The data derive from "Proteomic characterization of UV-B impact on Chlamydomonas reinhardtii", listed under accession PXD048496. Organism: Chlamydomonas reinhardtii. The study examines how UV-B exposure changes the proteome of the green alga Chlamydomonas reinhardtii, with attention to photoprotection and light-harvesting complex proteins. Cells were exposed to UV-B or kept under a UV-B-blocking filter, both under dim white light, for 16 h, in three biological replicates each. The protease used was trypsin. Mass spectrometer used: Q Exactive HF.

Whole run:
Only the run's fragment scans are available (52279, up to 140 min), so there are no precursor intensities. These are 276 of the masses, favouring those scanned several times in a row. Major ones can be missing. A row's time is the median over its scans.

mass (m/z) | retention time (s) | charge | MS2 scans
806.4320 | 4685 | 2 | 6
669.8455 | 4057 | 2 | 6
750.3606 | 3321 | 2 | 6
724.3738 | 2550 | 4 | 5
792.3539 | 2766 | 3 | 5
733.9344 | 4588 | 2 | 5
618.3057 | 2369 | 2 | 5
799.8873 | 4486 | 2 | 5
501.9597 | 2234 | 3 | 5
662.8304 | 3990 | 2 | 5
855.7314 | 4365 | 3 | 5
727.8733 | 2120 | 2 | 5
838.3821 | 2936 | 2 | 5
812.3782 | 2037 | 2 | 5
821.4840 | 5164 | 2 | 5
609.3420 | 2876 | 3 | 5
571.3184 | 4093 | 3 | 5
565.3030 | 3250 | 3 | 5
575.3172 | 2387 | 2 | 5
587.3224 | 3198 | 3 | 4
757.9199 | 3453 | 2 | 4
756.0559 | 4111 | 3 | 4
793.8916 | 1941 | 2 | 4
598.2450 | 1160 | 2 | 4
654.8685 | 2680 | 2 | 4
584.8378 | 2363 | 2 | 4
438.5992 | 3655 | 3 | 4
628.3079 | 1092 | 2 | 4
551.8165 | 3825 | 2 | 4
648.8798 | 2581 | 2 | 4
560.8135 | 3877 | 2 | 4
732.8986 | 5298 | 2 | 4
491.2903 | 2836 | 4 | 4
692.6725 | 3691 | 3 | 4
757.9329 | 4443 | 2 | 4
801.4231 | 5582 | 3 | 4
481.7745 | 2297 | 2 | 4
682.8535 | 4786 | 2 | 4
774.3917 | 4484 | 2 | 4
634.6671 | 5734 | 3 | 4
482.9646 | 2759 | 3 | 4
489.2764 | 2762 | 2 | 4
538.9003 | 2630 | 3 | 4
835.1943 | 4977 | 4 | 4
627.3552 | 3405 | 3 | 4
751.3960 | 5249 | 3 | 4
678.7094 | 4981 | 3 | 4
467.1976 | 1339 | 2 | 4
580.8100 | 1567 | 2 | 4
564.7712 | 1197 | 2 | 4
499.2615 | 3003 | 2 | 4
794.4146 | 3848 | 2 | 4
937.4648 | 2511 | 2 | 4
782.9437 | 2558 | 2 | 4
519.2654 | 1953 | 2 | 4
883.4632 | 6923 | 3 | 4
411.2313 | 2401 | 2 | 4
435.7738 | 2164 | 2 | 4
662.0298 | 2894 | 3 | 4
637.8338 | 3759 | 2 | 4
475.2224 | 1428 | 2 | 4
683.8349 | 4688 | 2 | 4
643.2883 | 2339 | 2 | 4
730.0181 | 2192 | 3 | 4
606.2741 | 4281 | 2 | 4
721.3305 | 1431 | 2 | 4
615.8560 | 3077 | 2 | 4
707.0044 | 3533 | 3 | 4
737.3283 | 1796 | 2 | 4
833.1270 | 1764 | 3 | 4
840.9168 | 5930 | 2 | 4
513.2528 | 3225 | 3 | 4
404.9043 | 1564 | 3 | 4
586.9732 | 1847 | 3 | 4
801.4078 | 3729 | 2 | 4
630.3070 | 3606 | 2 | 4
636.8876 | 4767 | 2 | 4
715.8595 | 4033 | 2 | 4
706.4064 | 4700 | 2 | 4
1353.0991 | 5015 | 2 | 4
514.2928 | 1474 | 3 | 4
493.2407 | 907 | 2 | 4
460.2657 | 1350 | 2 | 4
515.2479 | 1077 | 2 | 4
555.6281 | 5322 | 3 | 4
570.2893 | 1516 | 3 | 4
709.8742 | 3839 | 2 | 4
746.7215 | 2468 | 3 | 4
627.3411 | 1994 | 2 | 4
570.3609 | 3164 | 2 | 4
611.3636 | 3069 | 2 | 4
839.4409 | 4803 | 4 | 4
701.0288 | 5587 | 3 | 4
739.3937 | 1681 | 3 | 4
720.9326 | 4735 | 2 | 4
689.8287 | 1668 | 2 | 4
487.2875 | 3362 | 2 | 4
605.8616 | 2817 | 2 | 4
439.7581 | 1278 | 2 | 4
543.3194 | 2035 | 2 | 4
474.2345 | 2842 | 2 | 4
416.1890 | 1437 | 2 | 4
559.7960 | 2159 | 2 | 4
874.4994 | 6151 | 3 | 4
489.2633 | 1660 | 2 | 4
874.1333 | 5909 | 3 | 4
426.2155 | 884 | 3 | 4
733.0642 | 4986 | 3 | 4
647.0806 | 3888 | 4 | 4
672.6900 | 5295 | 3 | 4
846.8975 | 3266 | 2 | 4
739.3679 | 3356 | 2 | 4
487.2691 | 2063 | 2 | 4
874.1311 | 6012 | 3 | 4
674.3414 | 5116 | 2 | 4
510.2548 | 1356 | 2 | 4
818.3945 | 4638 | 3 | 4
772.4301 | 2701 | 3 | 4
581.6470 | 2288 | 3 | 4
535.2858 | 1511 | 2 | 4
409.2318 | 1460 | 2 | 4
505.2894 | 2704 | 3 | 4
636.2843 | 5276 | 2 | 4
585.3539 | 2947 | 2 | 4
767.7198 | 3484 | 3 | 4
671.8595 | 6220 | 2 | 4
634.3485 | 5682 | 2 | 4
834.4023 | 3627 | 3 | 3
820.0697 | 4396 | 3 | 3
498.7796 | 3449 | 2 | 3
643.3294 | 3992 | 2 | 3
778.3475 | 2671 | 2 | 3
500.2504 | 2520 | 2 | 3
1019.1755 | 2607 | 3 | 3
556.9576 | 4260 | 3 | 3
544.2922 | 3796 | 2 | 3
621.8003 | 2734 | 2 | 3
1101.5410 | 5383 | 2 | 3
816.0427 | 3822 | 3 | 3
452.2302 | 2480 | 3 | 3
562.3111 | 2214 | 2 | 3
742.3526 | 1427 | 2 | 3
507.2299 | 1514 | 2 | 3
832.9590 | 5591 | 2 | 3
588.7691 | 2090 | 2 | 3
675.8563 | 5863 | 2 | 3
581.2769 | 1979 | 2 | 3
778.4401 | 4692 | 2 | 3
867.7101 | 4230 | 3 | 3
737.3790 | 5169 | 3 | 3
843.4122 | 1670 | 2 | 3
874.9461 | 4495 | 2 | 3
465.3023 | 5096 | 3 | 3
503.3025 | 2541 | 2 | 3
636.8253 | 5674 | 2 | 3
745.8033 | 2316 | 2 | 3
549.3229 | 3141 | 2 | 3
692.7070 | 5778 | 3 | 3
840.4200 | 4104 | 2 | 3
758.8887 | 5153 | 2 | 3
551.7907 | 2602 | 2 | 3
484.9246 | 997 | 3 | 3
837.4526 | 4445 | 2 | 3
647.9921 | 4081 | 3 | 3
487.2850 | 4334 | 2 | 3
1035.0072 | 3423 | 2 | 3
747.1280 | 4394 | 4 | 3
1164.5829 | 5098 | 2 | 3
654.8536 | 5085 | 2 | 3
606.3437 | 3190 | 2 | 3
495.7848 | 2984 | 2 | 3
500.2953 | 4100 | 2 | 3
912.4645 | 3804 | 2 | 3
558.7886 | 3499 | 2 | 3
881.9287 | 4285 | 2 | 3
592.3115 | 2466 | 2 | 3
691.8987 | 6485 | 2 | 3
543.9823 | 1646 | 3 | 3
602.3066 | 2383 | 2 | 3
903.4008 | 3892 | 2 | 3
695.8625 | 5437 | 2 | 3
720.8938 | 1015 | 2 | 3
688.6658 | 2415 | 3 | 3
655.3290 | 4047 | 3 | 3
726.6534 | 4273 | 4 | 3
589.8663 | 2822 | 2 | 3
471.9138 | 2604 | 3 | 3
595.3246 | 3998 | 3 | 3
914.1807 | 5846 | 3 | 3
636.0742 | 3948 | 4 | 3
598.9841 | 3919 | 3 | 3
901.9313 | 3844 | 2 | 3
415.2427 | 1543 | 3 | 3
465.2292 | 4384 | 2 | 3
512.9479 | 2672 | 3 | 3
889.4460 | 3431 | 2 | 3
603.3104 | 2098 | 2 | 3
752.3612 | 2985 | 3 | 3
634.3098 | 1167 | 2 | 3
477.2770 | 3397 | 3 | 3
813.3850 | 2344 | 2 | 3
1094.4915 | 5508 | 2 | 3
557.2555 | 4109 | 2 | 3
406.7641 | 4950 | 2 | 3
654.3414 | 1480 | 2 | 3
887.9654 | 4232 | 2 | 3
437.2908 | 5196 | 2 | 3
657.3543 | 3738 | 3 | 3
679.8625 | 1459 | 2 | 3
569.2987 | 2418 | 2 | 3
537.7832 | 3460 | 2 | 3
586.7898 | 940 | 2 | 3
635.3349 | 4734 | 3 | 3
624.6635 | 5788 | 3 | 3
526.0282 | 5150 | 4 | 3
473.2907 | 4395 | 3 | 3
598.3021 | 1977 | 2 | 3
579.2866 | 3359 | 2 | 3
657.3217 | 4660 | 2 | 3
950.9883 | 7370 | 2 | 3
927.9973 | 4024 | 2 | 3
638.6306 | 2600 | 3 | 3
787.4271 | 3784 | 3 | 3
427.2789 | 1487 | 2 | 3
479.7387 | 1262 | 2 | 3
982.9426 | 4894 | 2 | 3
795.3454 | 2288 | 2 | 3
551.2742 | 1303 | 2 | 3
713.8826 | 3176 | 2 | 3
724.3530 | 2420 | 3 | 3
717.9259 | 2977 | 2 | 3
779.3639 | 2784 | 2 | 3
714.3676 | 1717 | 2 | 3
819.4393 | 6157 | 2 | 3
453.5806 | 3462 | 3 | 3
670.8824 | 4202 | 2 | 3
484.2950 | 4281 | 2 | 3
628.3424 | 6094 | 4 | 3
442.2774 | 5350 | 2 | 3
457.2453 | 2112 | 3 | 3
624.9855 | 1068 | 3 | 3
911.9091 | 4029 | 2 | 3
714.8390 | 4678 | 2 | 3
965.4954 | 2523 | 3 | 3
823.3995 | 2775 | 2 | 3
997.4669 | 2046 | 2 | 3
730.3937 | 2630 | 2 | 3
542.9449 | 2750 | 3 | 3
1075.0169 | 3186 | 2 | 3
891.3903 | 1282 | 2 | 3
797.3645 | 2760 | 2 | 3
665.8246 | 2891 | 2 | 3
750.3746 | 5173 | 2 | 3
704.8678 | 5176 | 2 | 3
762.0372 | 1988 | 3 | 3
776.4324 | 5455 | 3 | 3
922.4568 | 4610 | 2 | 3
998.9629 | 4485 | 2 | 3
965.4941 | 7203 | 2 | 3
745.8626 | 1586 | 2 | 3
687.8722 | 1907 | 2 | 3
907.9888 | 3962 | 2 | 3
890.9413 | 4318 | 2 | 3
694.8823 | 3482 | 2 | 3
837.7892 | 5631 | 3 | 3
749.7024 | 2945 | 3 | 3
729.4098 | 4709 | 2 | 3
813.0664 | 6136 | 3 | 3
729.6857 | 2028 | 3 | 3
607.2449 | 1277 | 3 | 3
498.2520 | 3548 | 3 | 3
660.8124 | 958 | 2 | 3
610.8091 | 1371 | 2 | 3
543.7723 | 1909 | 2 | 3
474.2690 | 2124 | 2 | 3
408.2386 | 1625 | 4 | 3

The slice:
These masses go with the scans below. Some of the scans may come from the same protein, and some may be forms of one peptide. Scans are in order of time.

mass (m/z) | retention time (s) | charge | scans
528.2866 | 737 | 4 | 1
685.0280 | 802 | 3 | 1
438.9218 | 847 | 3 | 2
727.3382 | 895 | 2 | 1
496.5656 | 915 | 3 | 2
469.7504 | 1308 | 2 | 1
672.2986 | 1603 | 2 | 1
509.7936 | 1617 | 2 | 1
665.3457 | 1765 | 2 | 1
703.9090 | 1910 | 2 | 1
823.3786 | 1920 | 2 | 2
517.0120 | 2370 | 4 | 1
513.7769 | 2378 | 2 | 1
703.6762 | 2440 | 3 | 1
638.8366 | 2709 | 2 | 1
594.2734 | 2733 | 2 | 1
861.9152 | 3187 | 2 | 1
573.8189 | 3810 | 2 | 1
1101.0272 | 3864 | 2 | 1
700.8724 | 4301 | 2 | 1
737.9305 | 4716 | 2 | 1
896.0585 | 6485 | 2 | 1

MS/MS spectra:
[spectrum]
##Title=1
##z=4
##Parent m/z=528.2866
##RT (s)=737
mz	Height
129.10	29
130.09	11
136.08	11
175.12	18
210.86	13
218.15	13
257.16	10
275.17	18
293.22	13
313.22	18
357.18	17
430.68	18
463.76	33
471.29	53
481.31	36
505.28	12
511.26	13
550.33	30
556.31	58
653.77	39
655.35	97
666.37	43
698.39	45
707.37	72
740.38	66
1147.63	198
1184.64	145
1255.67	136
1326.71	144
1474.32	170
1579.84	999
Assigned peaks: 218.15 -> y2 +AK | 275.17 -> y3 +G | 471.29 -> y5 +PV | 1184.64 -> y11 | 1255.67 -> y12 +A | 1326.71 -> y13 +A | 707.37 -> y14++ +S | 313.22 -> b3 +KLA | 481.31 -> b5 +PA | 463.76 -> b10++ | 655.35 -> b20+++ | 129.10 -> y1-H2O | 130.09 -> y1-NH3 | 257.16 -> y3-H2O | 550.33 -> b6-H2O
ID: KLAPASESAANTQDRVPVGAK
Conf.: confident, 99%
From: Cyanobacterial-type MPBQ/MSBQ methyltransferase (CHLRE_14g624350v5, Q6WEE4)

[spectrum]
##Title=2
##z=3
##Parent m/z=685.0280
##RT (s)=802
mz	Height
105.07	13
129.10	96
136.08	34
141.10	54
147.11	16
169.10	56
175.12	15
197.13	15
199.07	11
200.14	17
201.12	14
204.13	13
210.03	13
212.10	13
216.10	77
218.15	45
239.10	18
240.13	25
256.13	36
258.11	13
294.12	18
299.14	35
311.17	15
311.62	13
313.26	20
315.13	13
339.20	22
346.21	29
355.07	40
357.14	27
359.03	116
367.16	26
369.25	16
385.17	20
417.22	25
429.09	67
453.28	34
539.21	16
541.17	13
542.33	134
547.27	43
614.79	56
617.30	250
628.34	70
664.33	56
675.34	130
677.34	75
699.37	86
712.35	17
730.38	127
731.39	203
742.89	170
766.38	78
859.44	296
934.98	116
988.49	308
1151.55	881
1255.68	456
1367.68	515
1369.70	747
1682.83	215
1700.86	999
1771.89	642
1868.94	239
Assigned peaks: 218.15 -> y2 +KA | 346.21 -> y4 +GA | 542.33 -> y6 +PV | 1255.68 -> y12 | 628.34 -> y12++ | 699.37 -> y14++ +AA | 742.89 -> y15++ +S | 1700.86 -> y17 +SE | 1771.89 -> y18 +A | 1868.94 -> y19 +P | 934.98 -> y19++ | 200.14 -> y2-H2O | 201.12 -> y2-NH3 | 1682.83 -> y17-H2O | 240.13 -> internal-APA | 256.13 -> internal-PAS | 385.17 -> internal-PASE | 453.28 -> internal-PVGAK
ID: LAPASESAANTQDRVPVGAKA
Conf.: probable, 90%
From: Cyanobacterial-type MPBQ/MSBQ methyltransferase (CHLRE_14g624350v5, Q6WEE4)

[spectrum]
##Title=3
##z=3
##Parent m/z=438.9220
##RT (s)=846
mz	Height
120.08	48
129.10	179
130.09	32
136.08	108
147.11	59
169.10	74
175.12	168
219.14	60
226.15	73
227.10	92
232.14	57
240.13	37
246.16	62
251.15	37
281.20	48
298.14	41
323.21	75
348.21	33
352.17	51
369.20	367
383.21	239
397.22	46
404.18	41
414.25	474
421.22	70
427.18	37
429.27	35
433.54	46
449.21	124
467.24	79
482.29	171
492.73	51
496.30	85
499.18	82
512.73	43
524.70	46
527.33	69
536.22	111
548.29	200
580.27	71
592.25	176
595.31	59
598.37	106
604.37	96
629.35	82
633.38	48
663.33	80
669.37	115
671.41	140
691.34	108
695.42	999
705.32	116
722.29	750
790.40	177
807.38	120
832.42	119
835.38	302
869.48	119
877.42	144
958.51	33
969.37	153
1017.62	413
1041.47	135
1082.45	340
Assigned peaks: 175.12 -> y1 +R | 246.16 -> y2 +A | 414.25 -> y4 +PA | 527.33 -> y5 +L | 598.37 -> y6 +A | 695.42 -> y7 +P | 1017.62 -> y10 +PPK | 169.10 -> b2 +AP | 298.14 -> b3 +E | 397.22 -> y4-NH3 | 240.13 -> internal-PAA | 323.21 -> internal-PPK
ID: APEPPKPALPAAR
Conf.: confident, 99%
From: GYF domain-containing protein (CHLRE_04g225350v5, A0A2K3DUJ0)

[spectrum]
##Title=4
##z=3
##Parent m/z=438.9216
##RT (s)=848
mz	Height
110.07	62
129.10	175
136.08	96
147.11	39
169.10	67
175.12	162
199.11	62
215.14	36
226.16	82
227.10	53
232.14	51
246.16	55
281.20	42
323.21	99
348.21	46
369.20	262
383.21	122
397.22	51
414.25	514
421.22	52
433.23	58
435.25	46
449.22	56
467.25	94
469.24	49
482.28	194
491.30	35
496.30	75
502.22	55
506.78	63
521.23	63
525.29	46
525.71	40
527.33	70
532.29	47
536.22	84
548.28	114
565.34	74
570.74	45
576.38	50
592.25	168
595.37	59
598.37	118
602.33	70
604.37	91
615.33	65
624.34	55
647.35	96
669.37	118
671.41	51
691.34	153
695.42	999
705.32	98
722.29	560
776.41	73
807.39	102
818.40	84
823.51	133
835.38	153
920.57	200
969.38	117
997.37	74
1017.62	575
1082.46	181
Same precursor as scan 3 and at about the same time. The peaks in common include scan 3's b2, y1, y2, y4, y5, y6, y7 and y10.
Assigned peaks: 175.12 -> y1 +R | 246.16 -> y2 +A | 414.25 -> y4 +PA | 527.33 -> y5 +L | 598.37 -> y6 +A | 695.42 -> y7 +P | 348.21 -> y7++ | 823.51 -> y8 +K | 920.57 -> y9 +P | 1017.62 -> y10 +P | 169.10 -> b2 +AP | 397.22 -> y4-NH3 | 602.33 -> b6-H2O | 323.21 -> internal-PPK
ID: APEPPKPALPAAR
Conf.: confident, 99%
From: GYF domain-containing protein (CHLRE_04g225350v5, A0A2K3DUJ0)

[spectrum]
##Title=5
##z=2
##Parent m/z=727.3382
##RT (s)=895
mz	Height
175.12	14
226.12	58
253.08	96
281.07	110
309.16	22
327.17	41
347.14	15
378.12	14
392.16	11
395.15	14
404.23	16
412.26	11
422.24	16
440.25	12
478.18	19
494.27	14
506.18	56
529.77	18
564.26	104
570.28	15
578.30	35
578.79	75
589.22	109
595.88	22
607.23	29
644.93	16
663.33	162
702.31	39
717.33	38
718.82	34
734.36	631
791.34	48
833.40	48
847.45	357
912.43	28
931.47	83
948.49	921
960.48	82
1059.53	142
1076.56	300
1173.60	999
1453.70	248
Assigned peaks: 175.12 -> y1 +R | 404.23 -> y3 +QT | 564.26 -> y4 +C[+57.0215] | 663.33 -> y5 +V | 734.36 -> y6 +A | 847.45 -> y7 +I | 948.49 -> y8 +T | 1076.56 -> y9 +Q | 1173.60 -> y10 +P | 281.07 -> b2 +C[+39.9949]H | 378.12 -> b3 +P | 506.18 -> b4 +Q | 607.23 -> b5 +T | 717.33 -> y6-NH3 | 931.47 -> y8-NH3 | 1059.53 -> y9-NH3 | 529.77 -> y9-H2O++ | 578.30 -> y10-H2O++ | 578.79 -> y10-NH3++ | 589.22 -> b5-H2O | 702.31 -> b6-H2O | 253.08 -> a2 | 718.82 -> precursor-NH3++ | 226.12 -> internal-PQ | 309.16 -> internal-PQT-H2O | 327.17 -> internal-PQT | 440.25 -> internal-PQTI
ID: C[+39.9949]HPQTIAVC[+57.0215]QTR
Conf.: likely, 75%
From: Glycine cleavage system P protein (CHLRE_12g534800v5, A8IVM9), if the peptide is right

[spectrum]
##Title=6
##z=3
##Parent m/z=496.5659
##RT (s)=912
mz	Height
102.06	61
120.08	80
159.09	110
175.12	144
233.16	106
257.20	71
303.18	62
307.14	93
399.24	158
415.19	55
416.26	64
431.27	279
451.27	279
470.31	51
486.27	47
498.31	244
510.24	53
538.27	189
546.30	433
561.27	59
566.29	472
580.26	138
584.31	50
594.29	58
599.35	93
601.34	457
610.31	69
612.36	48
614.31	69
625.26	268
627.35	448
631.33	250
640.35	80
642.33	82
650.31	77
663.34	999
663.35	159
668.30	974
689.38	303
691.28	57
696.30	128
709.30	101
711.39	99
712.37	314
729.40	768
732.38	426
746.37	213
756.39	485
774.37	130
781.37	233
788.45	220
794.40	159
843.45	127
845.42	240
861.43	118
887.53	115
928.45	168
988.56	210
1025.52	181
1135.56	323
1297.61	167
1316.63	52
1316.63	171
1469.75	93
Assigned peaks: 175.12 -> y1 +R | 451.27 -> y3 +YL | 566.29 -> y4 +D | 663.35 -> y5 +P | 510.24 -> b4 | 625.26 -> b5 +D | 696.30 -> b6 +A | 774.37 -> y6-H2O | 845.42 -> y7-H2O | 561.27 -> b5-CH4SO | 102.06 -> immonium E
ID: KM[+15.9949]YADAEPDYLR
Conf.: probable, 90%
From: Uncharacterized protein (CHLRE_07g340200v5, A8ITK6)

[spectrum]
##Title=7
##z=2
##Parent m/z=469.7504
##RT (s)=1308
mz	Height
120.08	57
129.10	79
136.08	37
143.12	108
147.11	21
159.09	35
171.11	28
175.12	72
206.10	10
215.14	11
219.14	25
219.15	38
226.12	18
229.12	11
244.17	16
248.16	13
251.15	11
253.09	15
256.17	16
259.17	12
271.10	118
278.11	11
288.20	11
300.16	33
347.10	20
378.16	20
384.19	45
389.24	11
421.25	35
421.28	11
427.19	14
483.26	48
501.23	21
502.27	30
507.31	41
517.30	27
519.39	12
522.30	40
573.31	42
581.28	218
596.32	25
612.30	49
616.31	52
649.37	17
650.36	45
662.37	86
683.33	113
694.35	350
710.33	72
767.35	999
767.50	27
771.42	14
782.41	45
Assigned peaks: 271.10 -> y2 +HD | 384.19 -> y3 +I | 612.30 -> y5 +EV | 683.33 -> y6 +A | 782.41 -> y7 +V | 256.17 -> b3 +GVV | 253.09 -> y2-H2O | 129.10 -> a2
ID: GVVAEVIHD
Conf.: confident, 99%
From: Uncharacterized protein (CHLRE_12g535851v5, A0A2K3D552)

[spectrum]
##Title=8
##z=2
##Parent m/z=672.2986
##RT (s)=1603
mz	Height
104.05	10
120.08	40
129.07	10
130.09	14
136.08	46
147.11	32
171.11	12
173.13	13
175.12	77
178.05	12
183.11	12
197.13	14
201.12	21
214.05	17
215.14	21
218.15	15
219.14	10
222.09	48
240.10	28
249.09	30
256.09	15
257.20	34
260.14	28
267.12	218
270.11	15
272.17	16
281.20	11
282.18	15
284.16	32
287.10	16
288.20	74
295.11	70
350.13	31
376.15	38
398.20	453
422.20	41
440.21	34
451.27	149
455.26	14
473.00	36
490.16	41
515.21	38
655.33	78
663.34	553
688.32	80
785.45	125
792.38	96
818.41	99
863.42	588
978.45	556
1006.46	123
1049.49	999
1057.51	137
Compared with scan 6, the neutral mass is about 144.09 Da lighter. The peaks in common include that scan's y1, y3 and y5.
Assigned peaks: 175.12 -> y1 +R | 288.20 -> y2 +L | 451.27 -> y3 +Y | 663.34 -> y5 +PD | 792.38 -> y6 +E | 863.42 -> y7 +A | 978.45 -> y8 +D | 1049.49 -> y9 +A | 295.11 -> b2 +MY | 267.12 -> a2 | 350.13 -> internal-YAD | 376.15 -> internal-PDY | 104.05 -> immonium M | 136.08 -> immonium Y
ID: MYADAEPDYLR
Conf.: confident, 99%
From: Uncharacterized protein (CHLRE_07g340200v5, A8ITK6)

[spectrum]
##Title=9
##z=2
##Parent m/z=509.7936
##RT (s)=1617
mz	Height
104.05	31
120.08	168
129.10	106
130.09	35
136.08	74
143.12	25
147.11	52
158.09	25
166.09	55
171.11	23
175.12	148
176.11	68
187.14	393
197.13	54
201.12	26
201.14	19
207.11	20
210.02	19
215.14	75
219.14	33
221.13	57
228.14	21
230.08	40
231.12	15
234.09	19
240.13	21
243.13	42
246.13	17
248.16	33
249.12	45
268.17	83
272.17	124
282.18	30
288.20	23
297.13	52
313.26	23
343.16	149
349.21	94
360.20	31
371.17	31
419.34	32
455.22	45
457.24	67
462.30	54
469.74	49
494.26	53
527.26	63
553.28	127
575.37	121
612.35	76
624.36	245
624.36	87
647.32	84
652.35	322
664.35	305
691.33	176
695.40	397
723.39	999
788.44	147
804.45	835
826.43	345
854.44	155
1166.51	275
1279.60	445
Assigned peaks: 147.11 -> y1 +K | 248.16 -> y2 +T | 349.21 -> y3 +T | 462.30 -> y4 +L | 575.37 -> y5 +L | 804.45 -> y7 +ND | 215.14 -> b2 +TI | 129.10 -> y1-H2O | 130.09 -> y1-NH3 | 197.13 -> b2-H2O | 187.14 -> a2 | 343.16 -> internal-IND
ID: TINDLLTTK
Conf.: confident, 99%
From: cysteine--tRNA ligase (CHLRE_01g069472v5, A0A2K3E8I8)

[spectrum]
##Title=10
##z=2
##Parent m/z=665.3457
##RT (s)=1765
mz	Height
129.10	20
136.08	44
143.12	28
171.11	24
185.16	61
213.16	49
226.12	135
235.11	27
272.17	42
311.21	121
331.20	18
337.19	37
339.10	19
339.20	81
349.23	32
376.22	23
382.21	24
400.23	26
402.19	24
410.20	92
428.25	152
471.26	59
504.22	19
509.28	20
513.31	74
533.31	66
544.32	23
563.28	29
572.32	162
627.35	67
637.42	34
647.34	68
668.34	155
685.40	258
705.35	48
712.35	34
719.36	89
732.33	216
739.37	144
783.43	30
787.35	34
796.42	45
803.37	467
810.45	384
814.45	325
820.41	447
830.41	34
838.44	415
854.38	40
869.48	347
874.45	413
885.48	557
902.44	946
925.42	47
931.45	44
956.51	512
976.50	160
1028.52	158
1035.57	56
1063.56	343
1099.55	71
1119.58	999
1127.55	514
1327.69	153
Assigned peaks: 331.20 -> y4 | 428.25 -> y5 +P | 504.22 -> b4 | 732.33 -> b6 +ID | 803.37 -> b7 +A | 402.19 -> b7++ | 902.44 -> b8 +V | 1127.55 -> b11 +PAG | 668.34 -> b6-CH4SO | 739.37 -> b7-CH4SO | 838.44 -> b8-CH4SO | 1063.56 -> b11-CH4SO | 874.45 -> a8 | 1099.55 -> a11 | 226.12 -> internal-PAG | 339.20 -> internal-AVPA
ID: M[+15.9949]RAEIDAVPAGIA
Conf.: confident, 99%
From: Clp ATPase C-terminal domain-containing protein (CHLRE_02g143307v5, A0A2K3E4J3)

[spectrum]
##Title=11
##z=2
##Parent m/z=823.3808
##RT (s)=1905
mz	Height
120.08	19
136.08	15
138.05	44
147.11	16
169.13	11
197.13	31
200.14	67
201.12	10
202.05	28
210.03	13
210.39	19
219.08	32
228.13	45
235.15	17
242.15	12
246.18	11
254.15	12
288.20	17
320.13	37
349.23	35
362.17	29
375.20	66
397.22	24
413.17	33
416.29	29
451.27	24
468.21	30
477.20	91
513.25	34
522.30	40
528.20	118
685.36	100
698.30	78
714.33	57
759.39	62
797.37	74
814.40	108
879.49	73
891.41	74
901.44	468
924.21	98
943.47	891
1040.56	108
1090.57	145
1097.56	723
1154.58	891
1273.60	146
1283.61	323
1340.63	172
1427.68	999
Assigned peaks: 288.20 -> y2 +IR | 451.27 -> y3 +Y | 522.30 -> y4 +A | 685.36 -> y5 +Y | 814.40 -> y6 +E | 901.44 -> y7 +S | 1097.56 -> y9 +PV | 1154.58 -> y10 +G | 1283.61 -> y11 +E | 1340.63 -> y12 +G | 1427.68 -> y13 +S | 219.08 -> b2 +AM[+15.9949] | 254.15 -> internal-GPV | 136.08 -> immonium Y
ID: AM[+15.9949]SGEGPVSEYAYIR
Conf.: confident, 99%
From: Malate dehydrogenase (CHLRE_10g423250v5, A8ICG9)

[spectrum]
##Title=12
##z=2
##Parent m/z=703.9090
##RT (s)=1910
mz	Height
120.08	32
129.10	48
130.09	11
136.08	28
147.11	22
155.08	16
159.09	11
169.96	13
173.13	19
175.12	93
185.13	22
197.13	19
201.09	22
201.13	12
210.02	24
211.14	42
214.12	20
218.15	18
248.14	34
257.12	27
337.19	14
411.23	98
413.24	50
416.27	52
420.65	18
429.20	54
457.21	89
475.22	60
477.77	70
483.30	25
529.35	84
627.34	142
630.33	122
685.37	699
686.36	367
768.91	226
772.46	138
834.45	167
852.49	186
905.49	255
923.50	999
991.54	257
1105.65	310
Assigned peaks: nothing assigned
ID: unassigned

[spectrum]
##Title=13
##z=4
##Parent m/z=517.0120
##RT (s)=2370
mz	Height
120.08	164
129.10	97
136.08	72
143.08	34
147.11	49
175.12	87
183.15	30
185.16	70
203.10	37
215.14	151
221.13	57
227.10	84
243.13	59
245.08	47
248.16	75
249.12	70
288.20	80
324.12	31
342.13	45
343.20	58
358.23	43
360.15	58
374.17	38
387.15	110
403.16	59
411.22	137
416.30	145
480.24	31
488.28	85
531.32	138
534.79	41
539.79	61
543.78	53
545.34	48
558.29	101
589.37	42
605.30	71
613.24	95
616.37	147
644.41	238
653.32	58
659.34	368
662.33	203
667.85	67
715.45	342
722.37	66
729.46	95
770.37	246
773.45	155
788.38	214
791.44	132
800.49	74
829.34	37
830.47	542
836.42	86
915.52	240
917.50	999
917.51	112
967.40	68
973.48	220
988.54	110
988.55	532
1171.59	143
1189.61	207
Assigned peaks: 175.12 -> y1 +R | 288.20 -> y2 +L | 488.28 -> y4 +AE | 616.37 -> y5 +K | 729.46 -> y6 +L | 800.49 -> y7 +A | 915.52 -> y8 +D | 539.79 -> y9++ +Y | 653.32 -> y11-NH3++ | 136.08 -> immonium Y
ID: GKPIMTDEDYDALKAELR
Conf.: probable, 90%
From: Uncharacterized protein (CHLRE_07g340200v5, A8ITK6)

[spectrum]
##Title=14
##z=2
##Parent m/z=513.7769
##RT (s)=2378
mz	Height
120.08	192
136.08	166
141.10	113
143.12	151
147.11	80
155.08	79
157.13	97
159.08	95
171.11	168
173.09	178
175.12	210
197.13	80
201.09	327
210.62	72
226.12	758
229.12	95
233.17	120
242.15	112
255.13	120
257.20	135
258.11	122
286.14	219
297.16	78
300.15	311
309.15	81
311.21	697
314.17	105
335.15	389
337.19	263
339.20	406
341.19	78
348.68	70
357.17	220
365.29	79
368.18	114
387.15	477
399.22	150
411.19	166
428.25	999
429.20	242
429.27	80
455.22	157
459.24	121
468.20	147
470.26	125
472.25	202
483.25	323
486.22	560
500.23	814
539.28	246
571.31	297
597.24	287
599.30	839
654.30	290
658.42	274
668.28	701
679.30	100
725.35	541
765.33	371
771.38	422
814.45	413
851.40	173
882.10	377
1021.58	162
Compared with scan 10, this peptide measures about 303.14 Da lighter. The peaks in common include scan 10's y5. Shifted by that mass: scan 10's b4 to 201.09 (b2 here), b6 to 429.20 (b4 here), b7 to 500.23 (b5 here), b8 to 599.30 (b6 here).
Assigned peaks: 428.25 -> y5 | 201.09 -> b2 +AE | 314.17 -> b3 +I | 429.20 -> b4 +D | 500.23 -> b5 +A | 599.30 -> b6 +V | 242.15 -> y3-H2O | 411.19 -> b4-H2O | 173.09 -> a2 | 571.31 -> a6 | 226.12 -> internal-PAG | 286.14 -> internal-DAV | 300.15 -> internal-IDA | 339.20 -> internal-AVPA | 399.22 -> internal-IDAV
ID: AEIDAVPAGIA
Conf.: confident, 99%
From: Clp ATPase C-terminal domain-containing protein (CHLRE_02g143307v5, A0A2K3E4J3)

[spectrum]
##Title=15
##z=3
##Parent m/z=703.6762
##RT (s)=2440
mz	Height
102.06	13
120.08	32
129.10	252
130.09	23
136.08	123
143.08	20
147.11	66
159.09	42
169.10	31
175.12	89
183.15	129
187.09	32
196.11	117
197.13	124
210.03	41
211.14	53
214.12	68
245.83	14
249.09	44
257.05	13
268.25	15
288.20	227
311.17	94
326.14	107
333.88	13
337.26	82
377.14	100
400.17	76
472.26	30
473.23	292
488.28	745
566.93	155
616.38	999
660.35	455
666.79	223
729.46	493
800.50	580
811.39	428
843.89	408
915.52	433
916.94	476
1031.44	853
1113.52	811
Relative to scan 13, the neutral mass is about 43.99 Da heavier. Shared peaks include that scan's y1, y2, y4, y5, y6, y7 and y8.
Assigned peaks: 175.12 -> y1 +R | 288.20 -> y2 +L | 488.28 -> y4 +AE | 616.38 -> y5 +K | 729.46 -> y6 +L | 800.50 -> y7 +A | 915.52 -> y8 +D | 214.12 -> b2 +[+27.9949]-GK | 311.17 -> b3 +P | 1031.44 -> b9 | 196.11 -> b2-H2O | 183.15 -> internal-PI-CO | 211.14 -> internal-PI | 249.09 -> internal-M[+15.9949]T | 102.06 -> immonium E | 136.08 -> immonium Y
ID: [+27.9949]-GKPIM[+15.9949]TDEDYDALKAELR
Conf.: probable, 85%
From: Uncharacterized protein (CHLRE_07g340200v5, A8ITK6)

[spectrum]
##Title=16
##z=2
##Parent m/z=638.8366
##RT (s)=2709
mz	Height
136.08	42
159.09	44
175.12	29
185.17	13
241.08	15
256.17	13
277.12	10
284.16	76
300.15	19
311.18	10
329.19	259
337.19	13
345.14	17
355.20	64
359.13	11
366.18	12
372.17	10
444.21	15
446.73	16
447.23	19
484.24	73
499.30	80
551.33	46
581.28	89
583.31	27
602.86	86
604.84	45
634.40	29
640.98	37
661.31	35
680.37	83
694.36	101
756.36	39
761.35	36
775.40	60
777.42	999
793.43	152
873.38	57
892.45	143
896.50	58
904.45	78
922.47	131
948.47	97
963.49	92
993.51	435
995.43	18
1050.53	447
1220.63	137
Assigned peaks: 175.12 -> y1 +R | 329.19 -> y3 +PG | 444.21 -> y4 +D | 581.28 -> y5 +H | 694.36 -> y6 +I | 793.43 -> y7 +V | 922.47 -> y8 +E | 993.51 -> y9 +A | 284.16 -> b3 +[+27.9949]-GVV | 355.20 -> b4 +A | 484.24 -> b5 +E | 583.31 -> b6 +V | 948.47 -> b9 +IHD | 904.45 -> y8-H2O | 337.19 -> b4-H2O | 256.17 -> a3 | 300.15 -> internal-VAE | 366.18 -> internal-IHD
ID: [+27.9949]-GVVAEVIHDPGR
Conf.: likely, 75%
From: Uncharacterized protein (CHLRE_12g535851v5, A0A2K3D552), if the peptide is right

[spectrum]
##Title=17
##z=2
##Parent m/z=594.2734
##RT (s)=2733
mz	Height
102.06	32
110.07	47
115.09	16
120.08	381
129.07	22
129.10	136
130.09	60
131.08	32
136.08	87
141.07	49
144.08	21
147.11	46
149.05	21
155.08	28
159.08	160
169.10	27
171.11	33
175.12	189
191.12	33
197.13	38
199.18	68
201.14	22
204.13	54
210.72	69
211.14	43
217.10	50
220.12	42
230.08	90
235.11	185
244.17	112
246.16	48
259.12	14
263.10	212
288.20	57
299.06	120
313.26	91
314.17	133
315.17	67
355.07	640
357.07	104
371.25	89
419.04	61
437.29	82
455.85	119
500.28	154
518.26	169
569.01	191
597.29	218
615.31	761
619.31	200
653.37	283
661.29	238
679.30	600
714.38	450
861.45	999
Assigned peaks: 175.12 -> y1 +R | 288.20 -> y2 +L | 679.30 -> y5 +DEM[+15.9949] | 263.10 -> b2 +FD | 500.28 -> y4-CH4SO | 615.31 -> y5-CH4SO | 661.29 -> y5-H2O | 714.38 -> y6-CH4SO | 861.45 -> y7-CH4SO | 235.11 -> a2 | 102.06 -> immonium E | 120.08 -> immonium F
ID: FDFVDEM[+15.9949]LR
Conf.: probable, 95%
From: Cyanobacterial-type MPBQ/MSBQ methyltransferase (CHLRE_14g624350v5, Q6WEE4)

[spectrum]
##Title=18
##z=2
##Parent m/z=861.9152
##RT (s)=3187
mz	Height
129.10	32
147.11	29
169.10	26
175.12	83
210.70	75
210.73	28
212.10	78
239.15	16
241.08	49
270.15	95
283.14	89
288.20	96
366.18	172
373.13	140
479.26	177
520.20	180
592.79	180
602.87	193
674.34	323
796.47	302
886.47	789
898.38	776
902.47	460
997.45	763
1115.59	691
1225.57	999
Assigned peaks: 175.12 -> y1 +R | 898.38 -> y9 | 997.45 -> y10 +V | 1225.57 -> y12 +LD | 212.10 -> b2 +NP | 283.14 -> b3 +A | 366.18 -> b4-H2O | 479.26 -> b5-H2O | 169.10 -> internal-PA | 270.15 -> internal-PAT
ID: NPATILDVGC[+57.0215]GFGGTSR picked at isotope +1
Conf.: probable, 90%
From: Cyanobacterial-type MPBQ/MSBQ methyltransferase (CHLRE_14g624350v5, Q6WEE4)

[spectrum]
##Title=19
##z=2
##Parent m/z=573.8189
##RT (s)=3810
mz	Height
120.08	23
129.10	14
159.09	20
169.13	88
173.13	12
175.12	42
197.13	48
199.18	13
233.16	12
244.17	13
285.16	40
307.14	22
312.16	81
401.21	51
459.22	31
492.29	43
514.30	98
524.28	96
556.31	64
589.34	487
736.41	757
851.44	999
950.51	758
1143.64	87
Assigned peaks: 175.12 -> y1 +R | 492.29 -> y4 +GFI | 589.34 -> y5 +P | 736.41 -> y6 +F | 851.44 -> y7 +D | 950.51 -> y8 +V | 524.28 -> y9++ +P | 197.13 -> b2 +VP | 169.13 -> a2 | 312.16 -> internal-PVD | 120.08 -> immonium F
ID: VPVDFPGFIR
Conf.: confident, 99%
From: Uncharacterized protein (CHLRE_13g577850v5, A0A2K3D068)

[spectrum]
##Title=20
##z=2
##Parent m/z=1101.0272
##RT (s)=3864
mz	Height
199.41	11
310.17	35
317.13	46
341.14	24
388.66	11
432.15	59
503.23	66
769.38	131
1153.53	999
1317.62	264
Assigned peaks: 310.17 -> y2 +YK | 769.38 -> y7 | 1153.53 -> y11 | 432.15 -> b4 | 1317.62 -> b12 | 317.13 -> internal-VC[+57.0215]G
ID: DVC[+57.0215]GVLLQYPATDGSISDYK
Conf.: probable, 90%
From: Glycine cleavage system P protein (CHLRE_12g534800v5, A8IVM9)

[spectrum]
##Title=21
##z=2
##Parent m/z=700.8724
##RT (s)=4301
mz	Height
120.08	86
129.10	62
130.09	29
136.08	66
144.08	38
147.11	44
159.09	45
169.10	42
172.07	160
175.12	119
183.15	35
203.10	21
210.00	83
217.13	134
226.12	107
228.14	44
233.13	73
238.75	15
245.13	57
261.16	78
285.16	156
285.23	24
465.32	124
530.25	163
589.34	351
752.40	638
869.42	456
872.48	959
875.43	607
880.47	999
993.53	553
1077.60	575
Assigned peaks: 175.12 -> y1 +R | 589.34 -> y5 | 752.40 -> y6 +Y | 880.47 -> y7 +Q | 993.53 -> y8 +I | 261.16 -> b2 +FI | 217.13 -> internal-PF-CO | 245.13 -> internal-PF | 120.08 -> immonium F | 136.08 -> immonium Y
ID: FIM[+15.9949]IQYPFVAR
Conf.: confident, 99%
From: Protein TIC 20 (CHLRE_04g225050v5, A0A2K3DUK4)

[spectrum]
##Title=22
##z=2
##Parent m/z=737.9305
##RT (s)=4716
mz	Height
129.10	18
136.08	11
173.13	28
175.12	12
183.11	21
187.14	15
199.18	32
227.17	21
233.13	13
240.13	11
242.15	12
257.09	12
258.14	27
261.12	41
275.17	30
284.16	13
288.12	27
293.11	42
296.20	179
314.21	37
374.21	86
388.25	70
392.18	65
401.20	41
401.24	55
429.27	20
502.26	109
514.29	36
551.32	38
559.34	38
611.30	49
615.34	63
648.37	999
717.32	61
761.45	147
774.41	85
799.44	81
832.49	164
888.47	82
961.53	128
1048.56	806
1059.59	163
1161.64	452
Assigned peaks: 275.17 -> y2 +QK | 388.25 -> y3 +L | 551.32 -> y4 +Y | 648.37 -> y5 +P | 761.45 -> y6 +L | 832.49 -> y7 +A | 961.53 -> y8 +E | 1048.56 -> y9 +S | 1161.64 -> y10 +L | 314.21 -> b3 +VTI | 129.10 -> y1-H2O | 258.14 -> y2-NH3 | 183.11 -> b2-H2O | 296.20 -> b3-H2O | 173.13 -> a2 | 199.18 -> internal-IL-CO | 227.17 -> internal-IL | 233.13 -> internal-PY-CO | 242.15 -> internal-LQ | 261.12 -> internal-PY | 288.12 -> internal-SEA | 374.21 -> internal-LPY | 401.20 -> internal-LSEA | 502.26 -> internal-PYLQ | 136.08 -> immonium Y
ID: VTILSEALPYLQK
Conf.: confident, 99%
From: acetylglutamate kinase (CHLRE_01g015000v5, A8HPI1)

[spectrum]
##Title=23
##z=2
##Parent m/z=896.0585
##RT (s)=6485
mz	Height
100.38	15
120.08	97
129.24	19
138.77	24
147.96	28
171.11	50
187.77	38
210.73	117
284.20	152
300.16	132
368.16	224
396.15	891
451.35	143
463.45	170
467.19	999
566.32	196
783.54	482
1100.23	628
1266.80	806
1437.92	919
Assigned peaks: 783.54 -> y7 | 1266.80 -> y13 | 171.11 -> b2 +VA | 284.20 -> b3 +L
ID: VALLGAAGGIGQPLSLLLK
Conf.: possible, 60%
From: Malate dehydrogenase (CHLRE_10g423250v5, A8ICG9), if the peptide is right

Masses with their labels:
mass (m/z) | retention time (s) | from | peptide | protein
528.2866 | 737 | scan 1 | KLAPASESAANTQDRVPVGAK | Cyanobacterial-type MPBQ/MSBQ methyltransferase (Q6WEE4)
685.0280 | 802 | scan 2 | LAPASESAANTQDRVPVGAKA | Cyanobacterial-type MPBQ/MSBQ methyltransferase (Q6WEE4)
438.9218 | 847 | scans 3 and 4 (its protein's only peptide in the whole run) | APEPPKPALPAAR | GYF domain-containing protein (A0A2K3DUJ0) (rests on one peptide)
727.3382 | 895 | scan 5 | C[+39.9949]HPQTIAVC[+57.0215]QTR (uncertain) | Glycine cleavage system P protein (A8IVM9), if the peptide is right
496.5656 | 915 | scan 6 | KM[+15.9949]YADAEPDYLR | Uncharacterized protein (A8ITK6)
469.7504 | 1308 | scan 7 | GVVAEVIHD | Uncharacterized protein (A0A2K3D552)
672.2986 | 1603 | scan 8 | MYADAEPDYLR | Uncharacterized protein (A8ITK6)
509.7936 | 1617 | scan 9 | TINDLLTTK | cysteine--tRNA ligase (A0A2K3E8I8)
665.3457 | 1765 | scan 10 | M[+15.9949]RAEIDAVPAGIA | Clp ATPase C-terminal domain-containing protein (A0A2K3E4J3)
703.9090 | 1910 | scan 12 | unknown | -
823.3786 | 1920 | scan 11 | AM[+15.9949]SGEGPVSEYAYIR | Malate dehydrogenase (A8ICG9)
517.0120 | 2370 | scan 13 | GKPIMTDEDYDALKAELR | Uncharacterized protein (A8ITK6)
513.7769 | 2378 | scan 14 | AEIDAVPAGIA | Clp ATPase C-terminal domain-containing protein (A0A2K3E4J3)
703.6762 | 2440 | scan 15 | [+27.9949]-GKPIM[+15.9949]TDEDYDALKAELR | Uncharacterized protein (A8ITK6)
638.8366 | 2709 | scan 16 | [+27.9949]-GVVAEVIHDPGR (uncertain) | Uncharacterized protein (A0A2K3D552), if the peptide is right
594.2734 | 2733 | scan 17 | FDFVDEM[+15.9949]LR | Cyanobacterial-type MPBQ/MSBQ methyltransferase (Q6WEE4)
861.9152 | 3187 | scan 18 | NPATILDVGC[+57.0215]GFGGTSR picked at isotope +1 | Cyanobacterial-type MPBQ/MSBQ methyltransferase (Q6WEE4)
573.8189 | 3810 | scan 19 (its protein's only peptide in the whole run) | VPVDFPGFIR | Uncharacterized protein (A0A2K3D068) (rests on one peptide)
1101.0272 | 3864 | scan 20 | DVC[+57.0215]GVLLQYPATDGSISDYK | Glycine cleavage system P protein (A8IVM9)
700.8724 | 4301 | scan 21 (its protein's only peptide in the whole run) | FIM[+15.9949]IQYPFVAR | Protein TIC 20 (A0A2K3DUK4) (rests on one peptide)
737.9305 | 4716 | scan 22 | VTILSEALPYLQK | acetylglutamate kinase (A8HPI1)
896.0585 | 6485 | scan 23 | VALLGAAGGIGQPLSLLLK (uncertain) | Malate dehydrogenase (A8ICG9), if the peptide is right

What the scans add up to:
- Scans 1, 2, 17 and 18: 4 peptides of Cyanobacterial-type MPBQ/MSBQ methyltransferase (CHLRE_14g624350v5, Q6WEE4). These scans cover residues 168-176, 182-198 and 404-425 of its 425 residues.
- Scans 6, 8, 13 and 15: 3 peptides of Uncharacterized protein (CHLRE_07g340200v5, A8ITK6). These scans cover residues 137-154 and 173-184 of its 333 residues.
- Scans 10 and 14: 2 peptides of Clp ATPase C-terminal domain-containing protein (CHLRE_02g143307v5, A0A2K3E4J3). These scans cover residues 42-54 of its 54 residues.